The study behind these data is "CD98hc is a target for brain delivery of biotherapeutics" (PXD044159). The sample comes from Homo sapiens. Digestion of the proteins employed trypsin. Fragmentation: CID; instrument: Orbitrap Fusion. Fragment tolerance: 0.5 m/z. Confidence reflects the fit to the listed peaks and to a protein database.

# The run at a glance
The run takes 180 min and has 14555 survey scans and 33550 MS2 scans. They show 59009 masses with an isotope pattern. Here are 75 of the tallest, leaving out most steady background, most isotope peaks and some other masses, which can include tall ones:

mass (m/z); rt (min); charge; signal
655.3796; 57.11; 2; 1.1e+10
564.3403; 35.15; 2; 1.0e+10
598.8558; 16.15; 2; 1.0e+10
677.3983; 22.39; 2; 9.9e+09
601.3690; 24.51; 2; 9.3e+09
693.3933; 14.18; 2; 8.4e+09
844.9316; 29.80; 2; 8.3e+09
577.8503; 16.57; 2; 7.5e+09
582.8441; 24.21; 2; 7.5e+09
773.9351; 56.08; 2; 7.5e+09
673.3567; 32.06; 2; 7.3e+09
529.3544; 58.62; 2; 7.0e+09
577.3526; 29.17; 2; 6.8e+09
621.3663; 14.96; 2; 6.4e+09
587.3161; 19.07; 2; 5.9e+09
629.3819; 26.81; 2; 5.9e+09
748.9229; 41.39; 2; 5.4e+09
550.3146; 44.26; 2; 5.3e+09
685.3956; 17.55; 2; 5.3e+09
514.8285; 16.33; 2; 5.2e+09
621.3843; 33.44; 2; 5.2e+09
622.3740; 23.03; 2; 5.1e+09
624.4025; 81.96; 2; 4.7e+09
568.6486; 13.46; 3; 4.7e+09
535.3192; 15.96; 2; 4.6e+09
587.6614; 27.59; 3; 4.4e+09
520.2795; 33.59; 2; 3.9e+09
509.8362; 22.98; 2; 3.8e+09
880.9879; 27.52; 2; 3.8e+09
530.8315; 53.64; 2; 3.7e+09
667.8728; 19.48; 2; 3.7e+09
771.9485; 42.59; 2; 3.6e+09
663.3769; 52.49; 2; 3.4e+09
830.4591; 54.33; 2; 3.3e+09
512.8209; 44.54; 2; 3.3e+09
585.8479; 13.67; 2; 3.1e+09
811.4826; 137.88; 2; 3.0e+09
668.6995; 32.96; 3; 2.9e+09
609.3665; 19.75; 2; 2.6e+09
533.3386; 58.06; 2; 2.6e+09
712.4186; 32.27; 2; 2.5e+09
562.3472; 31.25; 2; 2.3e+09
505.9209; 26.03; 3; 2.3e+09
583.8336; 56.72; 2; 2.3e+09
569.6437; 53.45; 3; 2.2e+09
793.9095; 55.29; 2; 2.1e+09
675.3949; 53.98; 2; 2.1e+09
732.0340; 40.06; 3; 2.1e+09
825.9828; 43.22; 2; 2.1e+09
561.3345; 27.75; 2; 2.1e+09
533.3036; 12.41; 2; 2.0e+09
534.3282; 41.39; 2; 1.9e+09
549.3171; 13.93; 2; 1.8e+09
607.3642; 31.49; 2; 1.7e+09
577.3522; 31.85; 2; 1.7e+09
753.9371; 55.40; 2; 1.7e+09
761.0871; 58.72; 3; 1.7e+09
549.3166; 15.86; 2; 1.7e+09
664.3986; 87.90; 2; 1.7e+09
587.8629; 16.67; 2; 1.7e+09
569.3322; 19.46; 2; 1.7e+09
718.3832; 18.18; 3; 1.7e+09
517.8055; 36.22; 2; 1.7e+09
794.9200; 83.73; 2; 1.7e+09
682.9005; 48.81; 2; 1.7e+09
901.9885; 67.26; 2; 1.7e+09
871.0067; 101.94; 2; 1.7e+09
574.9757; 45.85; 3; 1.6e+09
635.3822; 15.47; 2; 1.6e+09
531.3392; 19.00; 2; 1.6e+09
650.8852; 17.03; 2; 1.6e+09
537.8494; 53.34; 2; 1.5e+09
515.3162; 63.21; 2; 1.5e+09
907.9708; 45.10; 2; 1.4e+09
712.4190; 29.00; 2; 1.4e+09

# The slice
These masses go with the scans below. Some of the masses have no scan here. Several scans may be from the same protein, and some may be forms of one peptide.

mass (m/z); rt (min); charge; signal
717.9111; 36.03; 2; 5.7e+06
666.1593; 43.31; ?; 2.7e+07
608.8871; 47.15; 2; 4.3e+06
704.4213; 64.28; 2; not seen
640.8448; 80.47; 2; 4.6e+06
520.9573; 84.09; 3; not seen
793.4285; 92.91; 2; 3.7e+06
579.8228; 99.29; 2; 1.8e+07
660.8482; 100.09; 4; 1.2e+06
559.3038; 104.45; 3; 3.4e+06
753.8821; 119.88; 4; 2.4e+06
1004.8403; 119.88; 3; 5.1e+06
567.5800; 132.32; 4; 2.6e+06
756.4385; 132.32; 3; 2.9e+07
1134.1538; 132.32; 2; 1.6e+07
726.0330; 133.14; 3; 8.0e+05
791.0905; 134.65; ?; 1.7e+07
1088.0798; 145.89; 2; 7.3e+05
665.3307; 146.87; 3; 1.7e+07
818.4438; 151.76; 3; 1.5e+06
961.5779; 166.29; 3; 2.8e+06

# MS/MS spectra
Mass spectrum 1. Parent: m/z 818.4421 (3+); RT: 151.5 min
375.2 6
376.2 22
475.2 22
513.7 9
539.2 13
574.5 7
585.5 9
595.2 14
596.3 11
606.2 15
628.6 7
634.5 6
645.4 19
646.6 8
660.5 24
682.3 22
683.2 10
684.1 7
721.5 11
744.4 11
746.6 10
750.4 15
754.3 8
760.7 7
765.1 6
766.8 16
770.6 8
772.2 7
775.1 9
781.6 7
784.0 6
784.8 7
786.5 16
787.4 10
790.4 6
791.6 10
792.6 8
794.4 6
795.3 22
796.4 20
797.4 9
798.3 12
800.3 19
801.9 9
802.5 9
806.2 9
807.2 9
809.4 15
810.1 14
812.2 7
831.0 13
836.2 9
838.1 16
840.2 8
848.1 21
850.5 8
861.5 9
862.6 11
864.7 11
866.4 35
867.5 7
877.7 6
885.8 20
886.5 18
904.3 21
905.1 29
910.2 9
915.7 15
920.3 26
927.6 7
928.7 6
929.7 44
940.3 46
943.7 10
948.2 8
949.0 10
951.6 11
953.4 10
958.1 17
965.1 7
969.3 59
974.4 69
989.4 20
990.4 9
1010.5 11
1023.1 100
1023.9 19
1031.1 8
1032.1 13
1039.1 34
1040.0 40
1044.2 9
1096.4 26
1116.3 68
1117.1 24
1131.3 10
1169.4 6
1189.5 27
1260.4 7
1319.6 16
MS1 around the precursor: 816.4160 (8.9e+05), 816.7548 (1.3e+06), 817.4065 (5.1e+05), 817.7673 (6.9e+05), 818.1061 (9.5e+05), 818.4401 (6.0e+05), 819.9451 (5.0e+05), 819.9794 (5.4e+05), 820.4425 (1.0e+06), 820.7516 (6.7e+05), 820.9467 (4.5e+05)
Fragment assignments: y3 (375.2); y5 (595.2); b11(2+) (628.6); y6 (682.3); y6 iso1 (683.2); b13(2+) (721.5); y7 (795.3); b6 (798.3); y8 (866.4); y8 iso1 (867.5); b7 (927.6); y9 (953.4); y10 (1010.5); b20(2+) (1039.1)
Best match: [TMT6plex]-VPSALTEVAASGEGSAISGYLSR with an M+2 precursor - good, 90%
Source protein: FYVE, RhoGEF and PH domain-containing protein 5 (FGD5, Q6ZNL6)

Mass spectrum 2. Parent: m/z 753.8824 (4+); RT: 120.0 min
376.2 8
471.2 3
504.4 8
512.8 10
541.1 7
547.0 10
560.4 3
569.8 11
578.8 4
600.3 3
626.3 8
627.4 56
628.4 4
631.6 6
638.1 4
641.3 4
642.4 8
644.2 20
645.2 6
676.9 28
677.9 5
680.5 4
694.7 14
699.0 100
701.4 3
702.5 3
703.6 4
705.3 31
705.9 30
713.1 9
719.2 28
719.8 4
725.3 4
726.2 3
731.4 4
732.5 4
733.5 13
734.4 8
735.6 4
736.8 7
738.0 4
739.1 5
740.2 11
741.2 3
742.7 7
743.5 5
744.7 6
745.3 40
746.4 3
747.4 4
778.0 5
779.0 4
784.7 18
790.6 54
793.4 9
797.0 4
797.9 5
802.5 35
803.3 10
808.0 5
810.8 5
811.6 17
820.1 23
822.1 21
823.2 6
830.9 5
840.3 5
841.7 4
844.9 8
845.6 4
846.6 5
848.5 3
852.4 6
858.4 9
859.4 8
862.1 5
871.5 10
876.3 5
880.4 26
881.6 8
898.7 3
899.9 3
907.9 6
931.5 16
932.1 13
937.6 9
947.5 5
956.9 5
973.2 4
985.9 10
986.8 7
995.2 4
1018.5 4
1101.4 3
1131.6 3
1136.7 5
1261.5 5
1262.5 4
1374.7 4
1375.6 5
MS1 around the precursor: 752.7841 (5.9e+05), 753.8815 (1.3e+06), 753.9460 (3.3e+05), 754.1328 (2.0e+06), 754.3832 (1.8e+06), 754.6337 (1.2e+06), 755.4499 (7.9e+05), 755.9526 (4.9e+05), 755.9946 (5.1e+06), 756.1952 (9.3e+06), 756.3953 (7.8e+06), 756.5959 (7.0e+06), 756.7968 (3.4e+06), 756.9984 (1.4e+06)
Fragment assignments: y1 (376.2); y7(2+) (512.8); y13(3+) (547.0); y8(2+) (569.8); y9(2+) (627.4); b6 (644.2); b6 iso1 (645.2); y10(2+) (676.9); y11(2+) (705.3); y17(3+) (719.2); y4 (733.5); b7 (745.3); b7 iso1 (746.4); y19(3+) (790.6); b14-H2O(2+) (793.4); b14(2+) (802.5); y13(2+) (820.1); b15-H2O(2+) (822.1); b8-H2O (840.3); b8 (858.4); b16-H2O(2+) or y21(3+) (871.5); b16(2+) (880.4); y23(3+) or b17(2+) (937.6); b18-H2O(2+) (985.9); b10 (1101.4); b11 (1261.5); b12 (1374.7)
Best match: TTPTGWTLDQC[Carbamidomethyl]IQTGVDNPGHPFIK[TMT6plex] - firm, 99%
Source protein: Creatine kinase U-type, mitochondrial (CKMT1A, P12532)

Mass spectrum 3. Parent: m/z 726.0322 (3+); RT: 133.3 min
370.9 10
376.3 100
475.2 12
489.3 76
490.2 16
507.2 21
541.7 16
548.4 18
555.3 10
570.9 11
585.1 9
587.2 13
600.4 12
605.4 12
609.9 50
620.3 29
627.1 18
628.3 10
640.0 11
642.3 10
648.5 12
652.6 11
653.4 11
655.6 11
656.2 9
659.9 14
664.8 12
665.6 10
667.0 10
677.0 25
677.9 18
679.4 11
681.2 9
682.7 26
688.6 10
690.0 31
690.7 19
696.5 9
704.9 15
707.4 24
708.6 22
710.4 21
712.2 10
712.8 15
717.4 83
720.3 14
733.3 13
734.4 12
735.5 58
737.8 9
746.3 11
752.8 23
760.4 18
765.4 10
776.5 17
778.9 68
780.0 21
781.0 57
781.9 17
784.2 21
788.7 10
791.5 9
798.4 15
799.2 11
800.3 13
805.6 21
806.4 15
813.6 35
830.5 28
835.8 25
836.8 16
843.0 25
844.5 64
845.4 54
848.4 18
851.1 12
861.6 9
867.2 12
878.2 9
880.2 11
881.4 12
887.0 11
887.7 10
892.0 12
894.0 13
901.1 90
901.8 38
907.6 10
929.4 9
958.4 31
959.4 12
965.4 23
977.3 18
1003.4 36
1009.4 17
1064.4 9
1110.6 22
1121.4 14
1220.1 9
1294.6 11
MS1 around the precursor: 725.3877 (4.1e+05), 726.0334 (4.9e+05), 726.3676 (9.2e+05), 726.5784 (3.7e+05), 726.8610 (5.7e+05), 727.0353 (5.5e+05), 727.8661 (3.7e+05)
Fragment assignments: y1 (376.3); y2 (489.3); y2 iso1 (490.2); y8(2+) (609.9); y3 (620.3); b11(2+) (664.8); y9(2+) (690.0); y4 (735.5); b13(2+) (778.9); b7 (798.4); b14(2+) (844.5); y5 (848.4); b15(2+) (901.1); b8 (958.4); b8 iso1 (959.4); y7 (1121.4)
Best match: SLHSELMC[Carbamidomethyl]PIC[Carbamidomethyl]LDMLK[TMT6plex] - firm, 99%
Source protein: E3 ubiquitin-protein ligase RING1 (RING1, Q06587) (or a close relative)

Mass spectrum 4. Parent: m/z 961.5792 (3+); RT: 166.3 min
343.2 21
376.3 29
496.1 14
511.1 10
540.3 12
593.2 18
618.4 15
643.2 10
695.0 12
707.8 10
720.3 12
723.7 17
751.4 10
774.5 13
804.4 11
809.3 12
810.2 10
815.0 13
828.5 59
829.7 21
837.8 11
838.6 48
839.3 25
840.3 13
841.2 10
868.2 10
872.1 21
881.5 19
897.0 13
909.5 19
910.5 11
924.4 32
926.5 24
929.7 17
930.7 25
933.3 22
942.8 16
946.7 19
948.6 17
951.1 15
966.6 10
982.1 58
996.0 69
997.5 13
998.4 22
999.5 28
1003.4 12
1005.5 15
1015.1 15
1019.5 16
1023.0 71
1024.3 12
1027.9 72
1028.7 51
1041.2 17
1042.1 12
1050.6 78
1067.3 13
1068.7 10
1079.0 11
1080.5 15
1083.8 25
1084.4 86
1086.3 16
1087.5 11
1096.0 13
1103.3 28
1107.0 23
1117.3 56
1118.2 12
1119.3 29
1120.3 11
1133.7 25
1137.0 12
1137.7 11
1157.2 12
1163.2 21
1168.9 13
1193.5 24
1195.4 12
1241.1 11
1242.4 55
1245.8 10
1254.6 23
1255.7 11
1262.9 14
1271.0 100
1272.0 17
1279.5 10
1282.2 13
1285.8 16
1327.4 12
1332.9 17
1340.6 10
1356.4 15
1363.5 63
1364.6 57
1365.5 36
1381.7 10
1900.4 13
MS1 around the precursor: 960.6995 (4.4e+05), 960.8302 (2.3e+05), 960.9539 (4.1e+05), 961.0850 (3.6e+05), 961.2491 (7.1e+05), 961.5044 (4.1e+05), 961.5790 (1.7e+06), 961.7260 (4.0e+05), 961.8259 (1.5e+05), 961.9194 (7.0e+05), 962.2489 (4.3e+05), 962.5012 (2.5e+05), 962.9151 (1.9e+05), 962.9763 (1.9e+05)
Fragment assignments: b1 (343.2); y1 (376.3); y3 (618.4); y7(2+) (643.2); y8(2+) (707.8); b5 (723.7); y10(2+) (815.0); y5 (828.5); b6 (838.6); y14(2+) (1023.0); b15(2+) (1027.9); b16-H2O(2+) (1067.3); y15(2+) (1080.5); y16(2+) (1137.0); y6-NH3 (1168.9); y17(2+) (1193.5); b11 (1381.7)
Best match: [TMT6plex]-IGPILDNSTLQSEVK[TMT6plex]PILEK[TMT6plex] with an M+1 precursor - speculative, 25% or [TMT6plex]-IGPILDNSTLQ[Deamidated]SEVK[TMT6plex]PILEK[TMT6plex] - speculative, 15% or [TMT6plex]-IGPILDN[Deamidated]STLQSEVK[TMT6plex]PILEK[TMT6plex] - speculative, 5% or other - tentative, 55%
Source protein: Serine/threonine-protein phosphatase 2A 65 kDa regulatory subunit A alpha isoform (PPP2R1A, P30153), if the peptide is right

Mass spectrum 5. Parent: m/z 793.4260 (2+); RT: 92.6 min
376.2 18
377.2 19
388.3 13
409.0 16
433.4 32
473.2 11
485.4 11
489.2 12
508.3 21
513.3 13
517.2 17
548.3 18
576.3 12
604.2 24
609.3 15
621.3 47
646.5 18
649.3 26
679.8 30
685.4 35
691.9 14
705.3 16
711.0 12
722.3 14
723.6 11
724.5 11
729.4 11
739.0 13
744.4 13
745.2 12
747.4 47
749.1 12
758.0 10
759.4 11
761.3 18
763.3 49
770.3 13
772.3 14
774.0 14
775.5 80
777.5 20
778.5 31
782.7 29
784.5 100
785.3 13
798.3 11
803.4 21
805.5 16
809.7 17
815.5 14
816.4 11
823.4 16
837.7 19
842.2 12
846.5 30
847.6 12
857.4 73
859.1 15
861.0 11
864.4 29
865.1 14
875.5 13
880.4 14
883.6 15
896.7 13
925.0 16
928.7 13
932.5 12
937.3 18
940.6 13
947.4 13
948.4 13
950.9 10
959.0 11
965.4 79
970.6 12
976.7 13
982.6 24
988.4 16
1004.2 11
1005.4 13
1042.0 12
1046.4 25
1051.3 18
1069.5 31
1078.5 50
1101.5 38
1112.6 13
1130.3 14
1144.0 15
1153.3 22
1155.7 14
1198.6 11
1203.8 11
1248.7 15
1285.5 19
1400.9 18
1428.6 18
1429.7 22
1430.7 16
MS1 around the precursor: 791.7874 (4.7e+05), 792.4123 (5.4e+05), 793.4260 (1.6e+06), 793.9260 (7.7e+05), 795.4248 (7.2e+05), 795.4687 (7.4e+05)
Fragment assignments: b2 (388.3); a3 (489.2); b3 (517.2); a4 (576.3); b4 (604.2); b6-H2O (770.3); precursor-H2O(2+) (784.5); y6 (798.3); b7-H2O (857.4); b7 (875.5); y8 (982.6); b8 (988.4); y9 (1069.5); b9 (1101.5); y10 (1198.6); b10 (1248.7); y11 (1285.5)
Best match: [TMT6plex]-ASESPSSLIFYR - firm, 99%
Source protein: FYVE, RhoGEF and PH domain-containing protein 5 (FGD5, Q6ZNL6)

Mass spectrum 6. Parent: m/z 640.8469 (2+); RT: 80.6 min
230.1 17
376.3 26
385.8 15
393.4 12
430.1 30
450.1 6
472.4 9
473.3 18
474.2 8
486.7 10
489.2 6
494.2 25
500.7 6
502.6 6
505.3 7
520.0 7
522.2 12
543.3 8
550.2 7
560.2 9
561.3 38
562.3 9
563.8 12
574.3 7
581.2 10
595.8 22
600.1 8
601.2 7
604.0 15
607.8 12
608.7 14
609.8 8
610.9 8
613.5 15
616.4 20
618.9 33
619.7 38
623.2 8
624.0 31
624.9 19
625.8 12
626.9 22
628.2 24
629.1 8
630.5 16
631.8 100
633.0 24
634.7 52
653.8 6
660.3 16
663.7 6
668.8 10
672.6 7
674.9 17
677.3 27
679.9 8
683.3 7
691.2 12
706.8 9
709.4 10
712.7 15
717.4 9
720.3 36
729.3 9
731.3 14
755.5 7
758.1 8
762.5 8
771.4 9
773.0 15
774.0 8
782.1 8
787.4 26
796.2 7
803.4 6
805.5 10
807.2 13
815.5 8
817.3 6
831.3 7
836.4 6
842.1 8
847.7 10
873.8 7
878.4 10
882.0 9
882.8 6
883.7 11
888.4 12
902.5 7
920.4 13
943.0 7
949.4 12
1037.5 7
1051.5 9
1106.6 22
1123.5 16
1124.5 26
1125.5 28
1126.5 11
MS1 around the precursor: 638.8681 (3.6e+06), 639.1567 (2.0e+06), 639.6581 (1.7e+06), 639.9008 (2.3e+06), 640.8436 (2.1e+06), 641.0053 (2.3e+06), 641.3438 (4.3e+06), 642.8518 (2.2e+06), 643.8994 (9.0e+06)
Fragment assignments: b2 (494.2); y4 (561.3); y4 iso1 (562.3); b3-NH3 (574.3); precursor-H2O(2+) (631.8); b4 (720.3); y6 (787.4); y7 (888.4); b6-H2O (902.5); b6 (920.4); b7 (1106.6)
Best match: [TMT6plex]-YTPESLWR - good, 95%
Source protein: Schlafen family member 11 (SLFN11, Q7Z7L1)

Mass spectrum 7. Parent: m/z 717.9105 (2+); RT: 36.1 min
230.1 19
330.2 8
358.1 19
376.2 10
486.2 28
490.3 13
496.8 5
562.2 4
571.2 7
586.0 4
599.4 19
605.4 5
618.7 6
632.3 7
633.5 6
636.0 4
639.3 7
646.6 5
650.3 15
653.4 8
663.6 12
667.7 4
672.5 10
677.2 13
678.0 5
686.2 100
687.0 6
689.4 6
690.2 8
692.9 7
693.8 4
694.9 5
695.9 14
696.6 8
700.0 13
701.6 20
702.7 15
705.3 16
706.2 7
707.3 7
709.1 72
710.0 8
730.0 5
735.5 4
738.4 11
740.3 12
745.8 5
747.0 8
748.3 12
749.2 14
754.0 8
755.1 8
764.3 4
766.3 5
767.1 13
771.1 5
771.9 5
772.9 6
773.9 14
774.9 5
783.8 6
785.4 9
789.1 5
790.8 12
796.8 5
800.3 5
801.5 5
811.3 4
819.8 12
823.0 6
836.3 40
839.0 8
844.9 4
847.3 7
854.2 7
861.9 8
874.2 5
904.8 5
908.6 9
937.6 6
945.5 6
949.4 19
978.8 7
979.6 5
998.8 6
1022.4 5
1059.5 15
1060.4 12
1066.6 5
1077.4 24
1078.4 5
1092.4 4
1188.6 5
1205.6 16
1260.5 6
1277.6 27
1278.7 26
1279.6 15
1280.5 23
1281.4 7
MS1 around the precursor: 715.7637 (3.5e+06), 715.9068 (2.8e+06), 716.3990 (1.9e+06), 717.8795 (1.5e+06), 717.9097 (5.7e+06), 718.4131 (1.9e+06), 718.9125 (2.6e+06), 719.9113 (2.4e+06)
Fragment assignments: a1 (330.2); b1 (358.1); y1 (376.2); b2 (486.2); y2 (490.3); a3 (571.2); b3 (599.4); y3-H2O (632.3); y3 (650.3); b4 (686.2); precursor-H2O(2+) (709.1); y4 (749.2); b5 (785.4); y5 (836.3); b6 (945.5); y6 (949.4); b7 (1059.5); y7 (1077.4); y7 iso1 (1078.4)
Best match: [TMT6plex]-QQLSVC[Carbamidomethyl]NK[TMT6plex] - firm, 99%
Source protein: Sodium-dependent lysophosphatidylcholine symporter 1 (MFSD2A, Q8NA29)

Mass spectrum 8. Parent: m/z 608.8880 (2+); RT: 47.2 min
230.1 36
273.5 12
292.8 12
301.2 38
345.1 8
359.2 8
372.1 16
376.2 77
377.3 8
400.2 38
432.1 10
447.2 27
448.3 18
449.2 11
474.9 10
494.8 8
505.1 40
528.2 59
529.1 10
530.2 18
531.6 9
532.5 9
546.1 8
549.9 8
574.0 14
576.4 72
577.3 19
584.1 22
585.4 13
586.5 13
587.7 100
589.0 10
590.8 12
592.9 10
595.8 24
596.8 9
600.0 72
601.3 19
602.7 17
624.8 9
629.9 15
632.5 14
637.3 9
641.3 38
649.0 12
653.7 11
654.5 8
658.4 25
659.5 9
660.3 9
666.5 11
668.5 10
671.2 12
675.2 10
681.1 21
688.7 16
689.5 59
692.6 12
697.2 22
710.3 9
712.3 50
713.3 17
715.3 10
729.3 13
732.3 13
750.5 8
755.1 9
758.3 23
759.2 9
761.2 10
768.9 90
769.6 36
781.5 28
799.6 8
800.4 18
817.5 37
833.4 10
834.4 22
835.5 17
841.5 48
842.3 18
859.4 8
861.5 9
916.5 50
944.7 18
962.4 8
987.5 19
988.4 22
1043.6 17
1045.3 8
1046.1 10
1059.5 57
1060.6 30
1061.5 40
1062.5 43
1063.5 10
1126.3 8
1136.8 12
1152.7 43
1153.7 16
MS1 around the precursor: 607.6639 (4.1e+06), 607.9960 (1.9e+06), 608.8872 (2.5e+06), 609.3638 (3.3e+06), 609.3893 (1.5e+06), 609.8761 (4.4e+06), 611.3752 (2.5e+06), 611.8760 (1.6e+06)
Fragment assignments: b1 (301.2); y4(2+) (345.1); y1-NH3 (359.2); y1 (376.2); y1 iso1 (377.3); b2 (400.2); y2 (505.1); b3 (528.2); b3 iso1 (529.1); y3 (576.4); y3 iso1 (577.3); precursor-H2O(2+) (600.0); b4 (641.3); y4 (689.5); b5 (712.3); b5 iso1 (713.3); y5-NH3 (800.4); y5 (817.5); b6 (841.5); b6 iso1 (842.3); y6 (916.5)
Best match: [TMT6plex]-AVQLAEK[TMT6plex] - firm, 99%
Source protein: Mannosyl-oligosaccharide 1,2-alpha-mannosidase IB (MAN1A2, O60476)

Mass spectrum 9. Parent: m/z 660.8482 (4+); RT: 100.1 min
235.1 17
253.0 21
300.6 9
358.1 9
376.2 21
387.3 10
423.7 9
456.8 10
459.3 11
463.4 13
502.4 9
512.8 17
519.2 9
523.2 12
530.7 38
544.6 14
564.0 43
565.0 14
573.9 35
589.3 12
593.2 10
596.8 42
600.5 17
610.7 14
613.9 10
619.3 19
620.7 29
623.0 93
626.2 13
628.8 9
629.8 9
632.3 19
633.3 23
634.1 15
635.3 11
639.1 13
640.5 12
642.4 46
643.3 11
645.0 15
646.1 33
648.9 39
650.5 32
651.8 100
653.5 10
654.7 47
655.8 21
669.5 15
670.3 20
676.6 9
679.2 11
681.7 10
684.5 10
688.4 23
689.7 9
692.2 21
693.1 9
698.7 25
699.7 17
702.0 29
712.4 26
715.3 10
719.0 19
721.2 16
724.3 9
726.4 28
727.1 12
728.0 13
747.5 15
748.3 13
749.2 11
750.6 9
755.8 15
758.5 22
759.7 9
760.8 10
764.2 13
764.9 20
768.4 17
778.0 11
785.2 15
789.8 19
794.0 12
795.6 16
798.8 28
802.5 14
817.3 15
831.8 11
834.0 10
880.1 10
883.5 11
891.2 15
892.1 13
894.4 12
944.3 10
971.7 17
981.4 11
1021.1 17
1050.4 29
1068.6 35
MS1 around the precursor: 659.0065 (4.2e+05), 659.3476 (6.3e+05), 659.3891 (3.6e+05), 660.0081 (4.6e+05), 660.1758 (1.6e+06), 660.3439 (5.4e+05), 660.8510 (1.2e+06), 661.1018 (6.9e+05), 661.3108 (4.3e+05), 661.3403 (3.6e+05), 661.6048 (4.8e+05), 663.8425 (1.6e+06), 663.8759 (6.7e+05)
Fragment assignments: y1 (376.2); b2 (459.3); y2 (463.4); y3 (600.5); y9(2+) (623.0); b9(2+) (642.4); b4 (669.5); y4 (715.3); b11(2+) (747.5); b5 (768.4); y13(2+) (880.1); b16(2+) (1021.1)
Best match: [TMT6plex]-DNPLVNYTHLPTTVMDHSK[TMT6plex] - good, 90%
Source protein: Sulfotransferase 1B1 (SULT1B1, O43704)

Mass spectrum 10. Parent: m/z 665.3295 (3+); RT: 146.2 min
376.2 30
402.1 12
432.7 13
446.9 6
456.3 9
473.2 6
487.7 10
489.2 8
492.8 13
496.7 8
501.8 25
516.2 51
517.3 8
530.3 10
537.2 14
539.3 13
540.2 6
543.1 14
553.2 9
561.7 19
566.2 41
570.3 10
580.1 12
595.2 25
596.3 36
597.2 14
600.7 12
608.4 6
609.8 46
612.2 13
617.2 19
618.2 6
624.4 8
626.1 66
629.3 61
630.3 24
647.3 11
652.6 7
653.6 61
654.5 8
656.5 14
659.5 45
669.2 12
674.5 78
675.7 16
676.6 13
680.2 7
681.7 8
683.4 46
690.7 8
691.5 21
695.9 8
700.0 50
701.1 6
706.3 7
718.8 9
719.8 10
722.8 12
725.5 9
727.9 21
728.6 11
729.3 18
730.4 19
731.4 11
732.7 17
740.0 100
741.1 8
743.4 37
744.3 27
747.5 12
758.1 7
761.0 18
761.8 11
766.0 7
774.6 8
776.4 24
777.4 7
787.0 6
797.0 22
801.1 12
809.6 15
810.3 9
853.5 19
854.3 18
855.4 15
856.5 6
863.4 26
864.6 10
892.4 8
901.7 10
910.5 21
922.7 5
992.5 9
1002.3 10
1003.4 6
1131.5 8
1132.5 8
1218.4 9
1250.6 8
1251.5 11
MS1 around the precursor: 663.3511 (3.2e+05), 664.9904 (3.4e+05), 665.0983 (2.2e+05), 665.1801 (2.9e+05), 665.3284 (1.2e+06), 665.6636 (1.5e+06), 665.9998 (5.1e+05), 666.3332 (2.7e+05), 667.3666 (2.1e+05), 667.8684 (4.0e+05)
Fragment assignments: no ion series assigned
Best match: not identified

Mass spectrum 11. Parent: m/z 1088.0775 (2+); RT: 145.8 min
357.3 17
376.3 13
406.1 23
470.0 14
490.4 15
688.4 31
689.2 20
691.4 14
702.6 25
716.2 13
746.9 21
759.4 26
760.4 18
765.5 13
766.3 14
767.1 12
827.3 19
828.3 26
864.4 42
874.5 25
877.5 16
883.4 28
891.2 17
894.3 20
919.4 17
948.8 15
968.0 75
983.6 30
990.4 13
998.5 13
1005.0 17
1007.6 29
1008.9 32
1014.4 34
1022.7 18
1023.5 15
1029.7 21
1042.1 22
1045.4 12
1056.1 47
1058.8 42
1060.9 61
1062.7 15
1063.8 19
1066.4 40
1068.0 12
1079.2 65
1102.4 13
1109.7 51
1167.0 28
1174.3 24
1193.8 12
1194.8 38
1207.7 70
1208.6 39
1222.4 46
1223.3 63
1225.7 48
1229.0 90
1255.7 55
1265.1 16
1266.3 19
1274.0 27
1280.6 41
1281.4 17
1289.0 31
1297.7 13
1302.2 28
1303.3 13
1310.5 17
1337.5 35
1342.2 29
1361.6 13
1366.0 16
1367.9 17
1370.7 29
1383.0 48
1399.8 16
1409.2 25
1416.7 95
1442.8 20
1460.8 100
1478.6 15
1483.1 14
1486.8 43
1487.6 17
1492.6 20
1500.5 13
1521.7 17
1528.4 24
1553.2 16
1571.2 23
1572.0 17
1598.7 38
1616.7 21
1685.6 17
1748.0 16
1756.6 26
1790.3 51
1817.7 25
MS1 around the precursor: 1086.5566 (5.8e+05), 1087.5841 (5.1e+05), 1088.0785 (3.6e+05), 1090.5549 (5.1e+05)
Fragment assignments: y1 (376.3); y2 (490.4); b4 (688.4); b5 (759.4); y4 (766.3); y5-H2O (877.5); b6 (919.4); b7 (1066.4); precursor-H2O(2+) (1079.2); y7 (1109.7); b9 (1280.6); y9 (1416.7); y11 (1616.7); b12 (1685.6)
Best match: [TMT6plex]-SIEEAC[Carbamidomethyl]FTLQ[Deamidated]YLNK[TMT6plex] - tentative, 50% or [TMT6plex]-SIEEAC[Carbamidomethyl]FTLQYLNK[TMT6plex] with an M+1 precursor - speculative, 35% or other - speculative, 15%
The extra dalton could be deamidation or an isotope peak.
Source protein: Microtubule-associated protein 1B (MAP1B, P46821)

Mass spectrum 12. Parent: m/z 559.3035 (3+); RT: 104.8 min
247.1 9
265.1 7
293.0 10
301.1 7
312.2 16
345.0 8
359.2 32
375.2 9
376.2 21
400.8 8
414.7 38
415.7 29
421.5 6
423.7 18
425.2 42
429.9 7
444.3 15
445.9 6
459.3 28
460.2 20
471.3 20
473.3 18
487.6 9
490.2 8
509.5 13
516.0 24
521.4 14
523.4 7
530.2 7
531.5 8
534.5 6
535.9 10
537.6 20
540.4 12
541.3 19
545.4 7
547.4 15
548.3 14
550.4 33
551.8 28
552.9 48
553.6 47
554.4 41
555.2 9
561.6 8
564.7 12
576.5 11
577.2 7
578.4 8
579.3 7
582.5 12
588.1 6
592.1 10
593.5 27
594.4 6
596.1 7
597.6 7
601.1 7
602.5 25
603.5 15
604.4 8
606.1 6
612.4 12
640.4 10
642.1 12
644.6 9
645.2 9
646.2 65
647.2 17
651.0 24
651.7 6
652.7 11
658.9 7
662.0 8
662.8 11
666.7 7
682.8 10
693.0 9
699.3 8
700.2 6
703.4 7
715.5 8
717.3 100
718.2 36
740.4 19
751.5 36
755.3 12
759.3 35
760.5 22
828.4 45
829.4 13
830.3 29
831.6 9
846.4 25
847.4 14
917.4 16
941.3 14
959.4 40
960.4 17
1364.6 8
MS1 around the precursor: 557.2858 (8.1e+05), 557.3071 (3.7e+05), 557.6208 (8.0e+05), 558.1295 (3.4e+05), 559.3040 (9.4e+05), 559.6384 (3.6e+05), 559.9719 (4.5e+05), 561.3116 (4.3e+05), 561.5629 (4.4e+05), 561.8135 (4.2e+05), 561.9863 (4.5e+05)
Fragment assignments: y2 (312.2); y5(2+) (359.2); b5-H2O(2+) (414.7); b5(2+) (423.7); y3 (425.2); y7(2+) (459.3); b6-H2O(2+) (471.3); y8(2+) (516.0); precursor-H2O(3+) (553.6); b7(2+) (561.6); b3 (646.2); b3 iso1 (647.2); b9(2+) (682.8); y5 (717.3); y5 iso1 (718.2); b10(2+) (751.5); b4 (759.3); b4 iso1 (760.5); b5-H2O (828.4); b5-H2O iso1 (829.4); y6 (830.3); b5 (846.4); b5 iso1 (847.4); y7 (917.4); b6 (959.4); b6 iso1 (960.4); b9 (1364.6)
Best match: [TMT6plex]-TWELSLYELHR - firm, 99%
Source protein: E3 ubiquitin-protein ligase RING1 (RING1, Q06587)

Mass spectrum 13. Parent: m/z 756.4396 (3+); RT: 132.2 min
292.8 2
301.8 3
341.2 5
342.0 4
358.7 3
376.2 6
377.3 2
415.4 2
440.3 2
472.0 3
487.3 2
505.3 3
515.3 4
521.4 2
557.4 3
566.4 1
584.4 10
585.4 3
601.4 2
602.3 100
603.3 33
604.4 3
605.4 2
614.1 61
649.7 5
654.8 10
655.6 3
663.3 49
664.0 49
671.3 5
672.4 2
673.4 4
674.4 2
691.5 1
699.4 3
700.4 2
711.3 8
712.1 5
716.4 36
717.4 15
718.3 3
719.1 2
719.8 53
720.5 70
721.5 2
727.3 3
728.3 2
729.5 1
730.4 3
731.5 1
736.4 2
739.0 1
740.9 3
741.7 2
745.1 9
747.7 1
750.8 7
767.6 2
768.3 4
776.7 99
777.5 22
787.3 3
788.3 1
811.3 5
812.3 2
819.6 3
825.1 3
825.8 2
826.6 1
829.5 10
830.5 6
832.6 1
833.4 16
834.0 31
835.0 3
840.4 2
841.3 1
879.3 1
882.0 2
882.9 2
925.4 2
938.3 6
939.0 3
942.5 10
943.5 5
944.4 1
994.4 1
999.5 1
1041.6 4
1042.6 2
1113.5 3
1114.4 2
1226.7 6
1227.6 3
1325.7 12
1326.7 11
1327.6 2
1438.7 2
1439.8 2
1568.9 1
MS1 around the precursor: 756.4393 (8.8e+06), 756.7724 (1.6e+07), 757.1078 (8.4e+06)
Fragment assignments: y4(2+) (358.7); y1 (376.2); y1 iso1 (377.3); y2 (505.3); b3 (515.3); y7(2+) (521.4); b10(2+) (557.4); b4-H2O or y3-H2O (584.4); y3 or b4 (602.3); b11(2+) (614.1); b12-H2O(2+) or b12-NH3(2+) (654.8); b12(2+) (663.3); b5 (673.4); b5 iso1 (674.4); y4-NH3 (699.4); b13-H2O(2+) or b13-NH3(2+) (711.3); y4 (716.4); y4 iso1 (717.4); b13(2+) (719.8); b6 (730.4); b6 iso1 (731.5); y11(2+) (740.9); b14(2+) (776.7); y5 (829.5); y5 iso1 (830.5); y14(2+) or b15(2+) (833.4); b16(2+) (882.0); y6 (942.5); y6 iso1 (943.5); b9 (999.5); y7 (1041.6); y7 iso1 (1042.6); b10 (1113.5); b10 iso1 (1114.4); b11 (1226.7); b11 iso1 (1227.6); b12 (1325.7); b12 iso1 (1326.7); b13 (1438.7); b13 iso1 (1439.8)
Best match: [TMT6plex]-TLASAGGPDNLVLLNPEK[TMT6plex] - firm, 99%
Source protein: Alpha-adducin (ADD1, P35611)

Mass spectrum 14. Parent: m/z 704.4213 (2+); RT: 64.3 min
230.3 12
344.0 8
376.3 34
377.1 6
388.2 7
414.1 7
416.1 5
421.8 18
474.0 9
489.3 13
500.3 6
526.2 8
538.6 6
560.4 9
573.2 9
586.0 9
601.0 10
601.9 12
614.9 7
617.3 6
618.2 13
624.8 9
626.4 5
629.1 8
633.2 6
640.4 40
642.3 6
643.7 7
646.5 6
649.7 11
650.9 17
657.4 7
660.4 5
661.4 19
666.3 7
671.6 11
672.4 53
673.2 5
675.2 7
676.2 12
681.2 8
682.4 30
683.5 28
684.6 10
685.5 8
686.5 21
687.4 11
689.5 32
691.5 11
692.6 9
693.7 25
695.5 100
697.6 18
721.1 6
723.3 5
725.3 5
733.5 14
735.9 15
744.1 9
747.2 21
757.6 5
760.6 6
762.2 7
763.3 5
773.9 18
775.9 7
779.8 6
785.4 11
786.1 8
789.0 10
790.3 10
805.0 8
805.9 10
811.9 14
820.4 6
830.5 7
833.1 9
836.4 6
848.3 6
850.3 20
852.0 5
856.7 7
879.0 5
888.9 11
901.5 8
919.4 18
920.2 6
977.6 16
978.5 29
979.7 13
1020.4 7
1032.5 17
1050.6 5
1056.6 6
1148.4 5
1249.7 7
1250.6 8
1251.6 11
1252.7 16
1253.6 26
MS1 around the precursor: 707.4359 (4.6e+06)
Fragment assignments: y1 (376.3); y1 iso1 (377.1); b2 (388.2); y2 (489.3); y3 (560.4); b4 (618.2); y4 (661.4); precursor-H2O(2+) (695.5); b5 (747.2); a6 (820.4); b6-H2O (830.5); b6 (848.3); b7-H2O (901.5); b7 (919.4); b7 iso1 (920.2); b8 (1032.5)
Best match: [TMT6plex]-GTMVETALK[TMT6plex] - good, 90%
Source protein: Zinc finger protein 318 (ZNF318, Q5VUA4)

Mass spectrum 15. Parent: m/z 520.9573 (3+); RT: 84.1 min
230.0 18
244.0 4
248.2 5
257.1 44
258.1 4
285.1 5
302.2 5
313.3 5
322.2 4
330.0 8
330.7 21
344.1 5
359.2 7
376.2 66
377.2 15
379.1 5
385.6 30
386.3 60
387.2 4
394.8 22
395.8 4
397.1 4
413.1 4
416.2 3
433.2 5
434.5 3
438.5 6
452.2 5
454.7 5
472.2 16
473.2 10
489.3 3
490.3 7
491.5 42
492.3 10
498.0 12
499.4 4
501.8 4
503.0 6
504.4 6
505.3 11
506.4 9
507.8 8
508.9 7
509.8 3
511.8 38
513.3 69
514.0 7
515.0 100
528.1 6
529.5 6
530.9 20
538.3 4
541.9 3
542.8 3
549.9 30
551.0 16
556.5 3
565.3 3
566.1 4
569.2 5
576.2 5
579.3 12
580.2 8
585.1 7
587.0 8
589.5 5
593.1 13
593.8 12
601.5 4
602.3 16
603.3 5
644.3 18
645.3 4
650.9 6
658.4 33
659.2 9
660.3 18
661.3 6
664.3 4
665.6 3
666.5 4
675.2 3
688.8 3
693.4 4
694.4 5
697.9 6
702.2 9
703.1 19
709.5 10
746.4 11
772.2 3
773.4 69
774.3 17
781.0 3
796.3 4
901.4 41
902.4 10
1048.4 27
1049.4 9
Fragment assignments: y2(2+) (257.1); y3(2+) (330.7); y1 (376.2); y1 iso1 (377.2); y4(2+) (394.8); y5(2+) (452.2); b2 (472.2); y2 (513.3); precursor-H2O(3+) (515.0); y7(2+) (602.3); b3 (658.4); b3 iso1 (659.2); y3 (660.3); y3 iso1 (661.3); b4 (773.4); b4 iso1 (774.3); b5 (901.4); b5 iso1 (902.4); b6 (1048.4); b6 iso1 (1049.4)
Best match: [TMT6plex]-ELWDQFHK[TMT6plex] - firm, 99%
Source protein: T-box transcription factor TBX3 (TBX3, O15119) (or a close relative)

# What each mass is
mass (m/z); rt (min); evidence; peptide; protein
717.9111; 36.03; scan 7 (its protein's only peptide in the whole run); [TMT6plex]-QQLSVC[Carbamidomethyl]NK[TMT6plex]; MFSD2A (rests on one peptide)
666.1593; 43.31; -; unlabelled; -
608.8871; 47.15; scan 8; [TMT6plex]-AVQLAEK[TMT6plex]; MAN1A2
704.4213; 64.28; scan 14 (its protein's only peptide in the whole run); [TMT6plex]-GTMVETALK[TMT6plex]; ZNF318 (rests on one peptide)
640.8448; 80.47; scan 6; [TMT6plex]-YTPESLWR; SLFN11
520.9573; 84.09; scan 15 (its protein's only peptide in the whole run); [TMT6plex]-ELWDQFHK[TMT6plex]; TBX3 (or a close relative) (rests on one peptide)
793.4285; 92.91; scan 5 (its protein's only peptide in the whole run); [TMT6plex]-ASESPSSLIFYR; FGD5 (rests on one peptide)
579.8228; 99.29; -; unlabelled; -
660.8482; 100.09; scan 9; [TMT6plex]-DNPLVNYTHLPTTVMDHSK[TMT6plex]; SULT1B1
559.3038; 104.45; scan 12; [TMT6plex]-TWELSLYELHR; RING1
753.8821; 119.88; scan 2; TTPTGWTLDQC[Carbamidomethyl]IQTGVDNPGHPFIK[TMT6plex]; CKMT1A
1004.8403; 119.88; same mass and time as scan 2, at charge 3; TTPTGWTLDQC[Carbamidomethyl]IQTGVDNPGHPFIK[TMT6plex]; CKMT1A
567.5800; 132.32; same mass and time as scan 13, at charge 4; [TMT6plex]-TLASAGGPDNLVLLNPEK[TMT6plex]; ADD1
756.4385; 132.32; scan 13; [TMT6plex]-TLASAGGPDNLVLLNPEK[TMT6plex]; ADD1
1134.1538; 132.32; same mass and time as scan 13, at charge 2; [TMT6plex]-TLASAGGPDNLVLLNPEK[TMT6plex]; ADD1
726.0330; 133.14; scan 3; SLHSELMC[Carbamidomethyl]PIC[Carbamidomethyl]LDMLK[TMT6plex]; RING1 (or a close relative)
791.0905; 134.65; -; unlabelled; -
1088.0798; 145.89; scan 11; [TMT6plex]-SIEEAC[Carbamidomethyl]FTLQ[Deamidated]YLNK[TMT6plex] (uncertain); MAP1B
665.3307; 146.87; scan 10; unlabelled; -
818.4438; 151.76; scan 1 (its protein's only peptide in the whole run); [TMT6plex]-VPSALTEVAASGEGSAISGYLSR with an M+2 precursor; FGD5 (rests on one peptide)
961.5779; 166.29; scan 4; [TMT6plex]-IGPILDNSTLQSEVK[TMT6plex]PILEK[TMT6plex] with an M+1 precursor (only a guess); PPP2R1A, if the peptide is right

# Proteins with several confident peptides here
- Scans 1 and 5: 2 peptides of FYVE, RhoGEF and PH domain-containing protein 5 (FGD5, Q6ZNL6). These scans cover residues 715-726 and 1350-1372 of its 1462 residues.
- Scans 3 and 12: 2 peptides of E3 ubiquitin-protein ligase RING1 (RING1, Q06587). These scans cover residues 13-23 and 41-56 of its 406 residues. 1 of the peptides could also come from a close relative.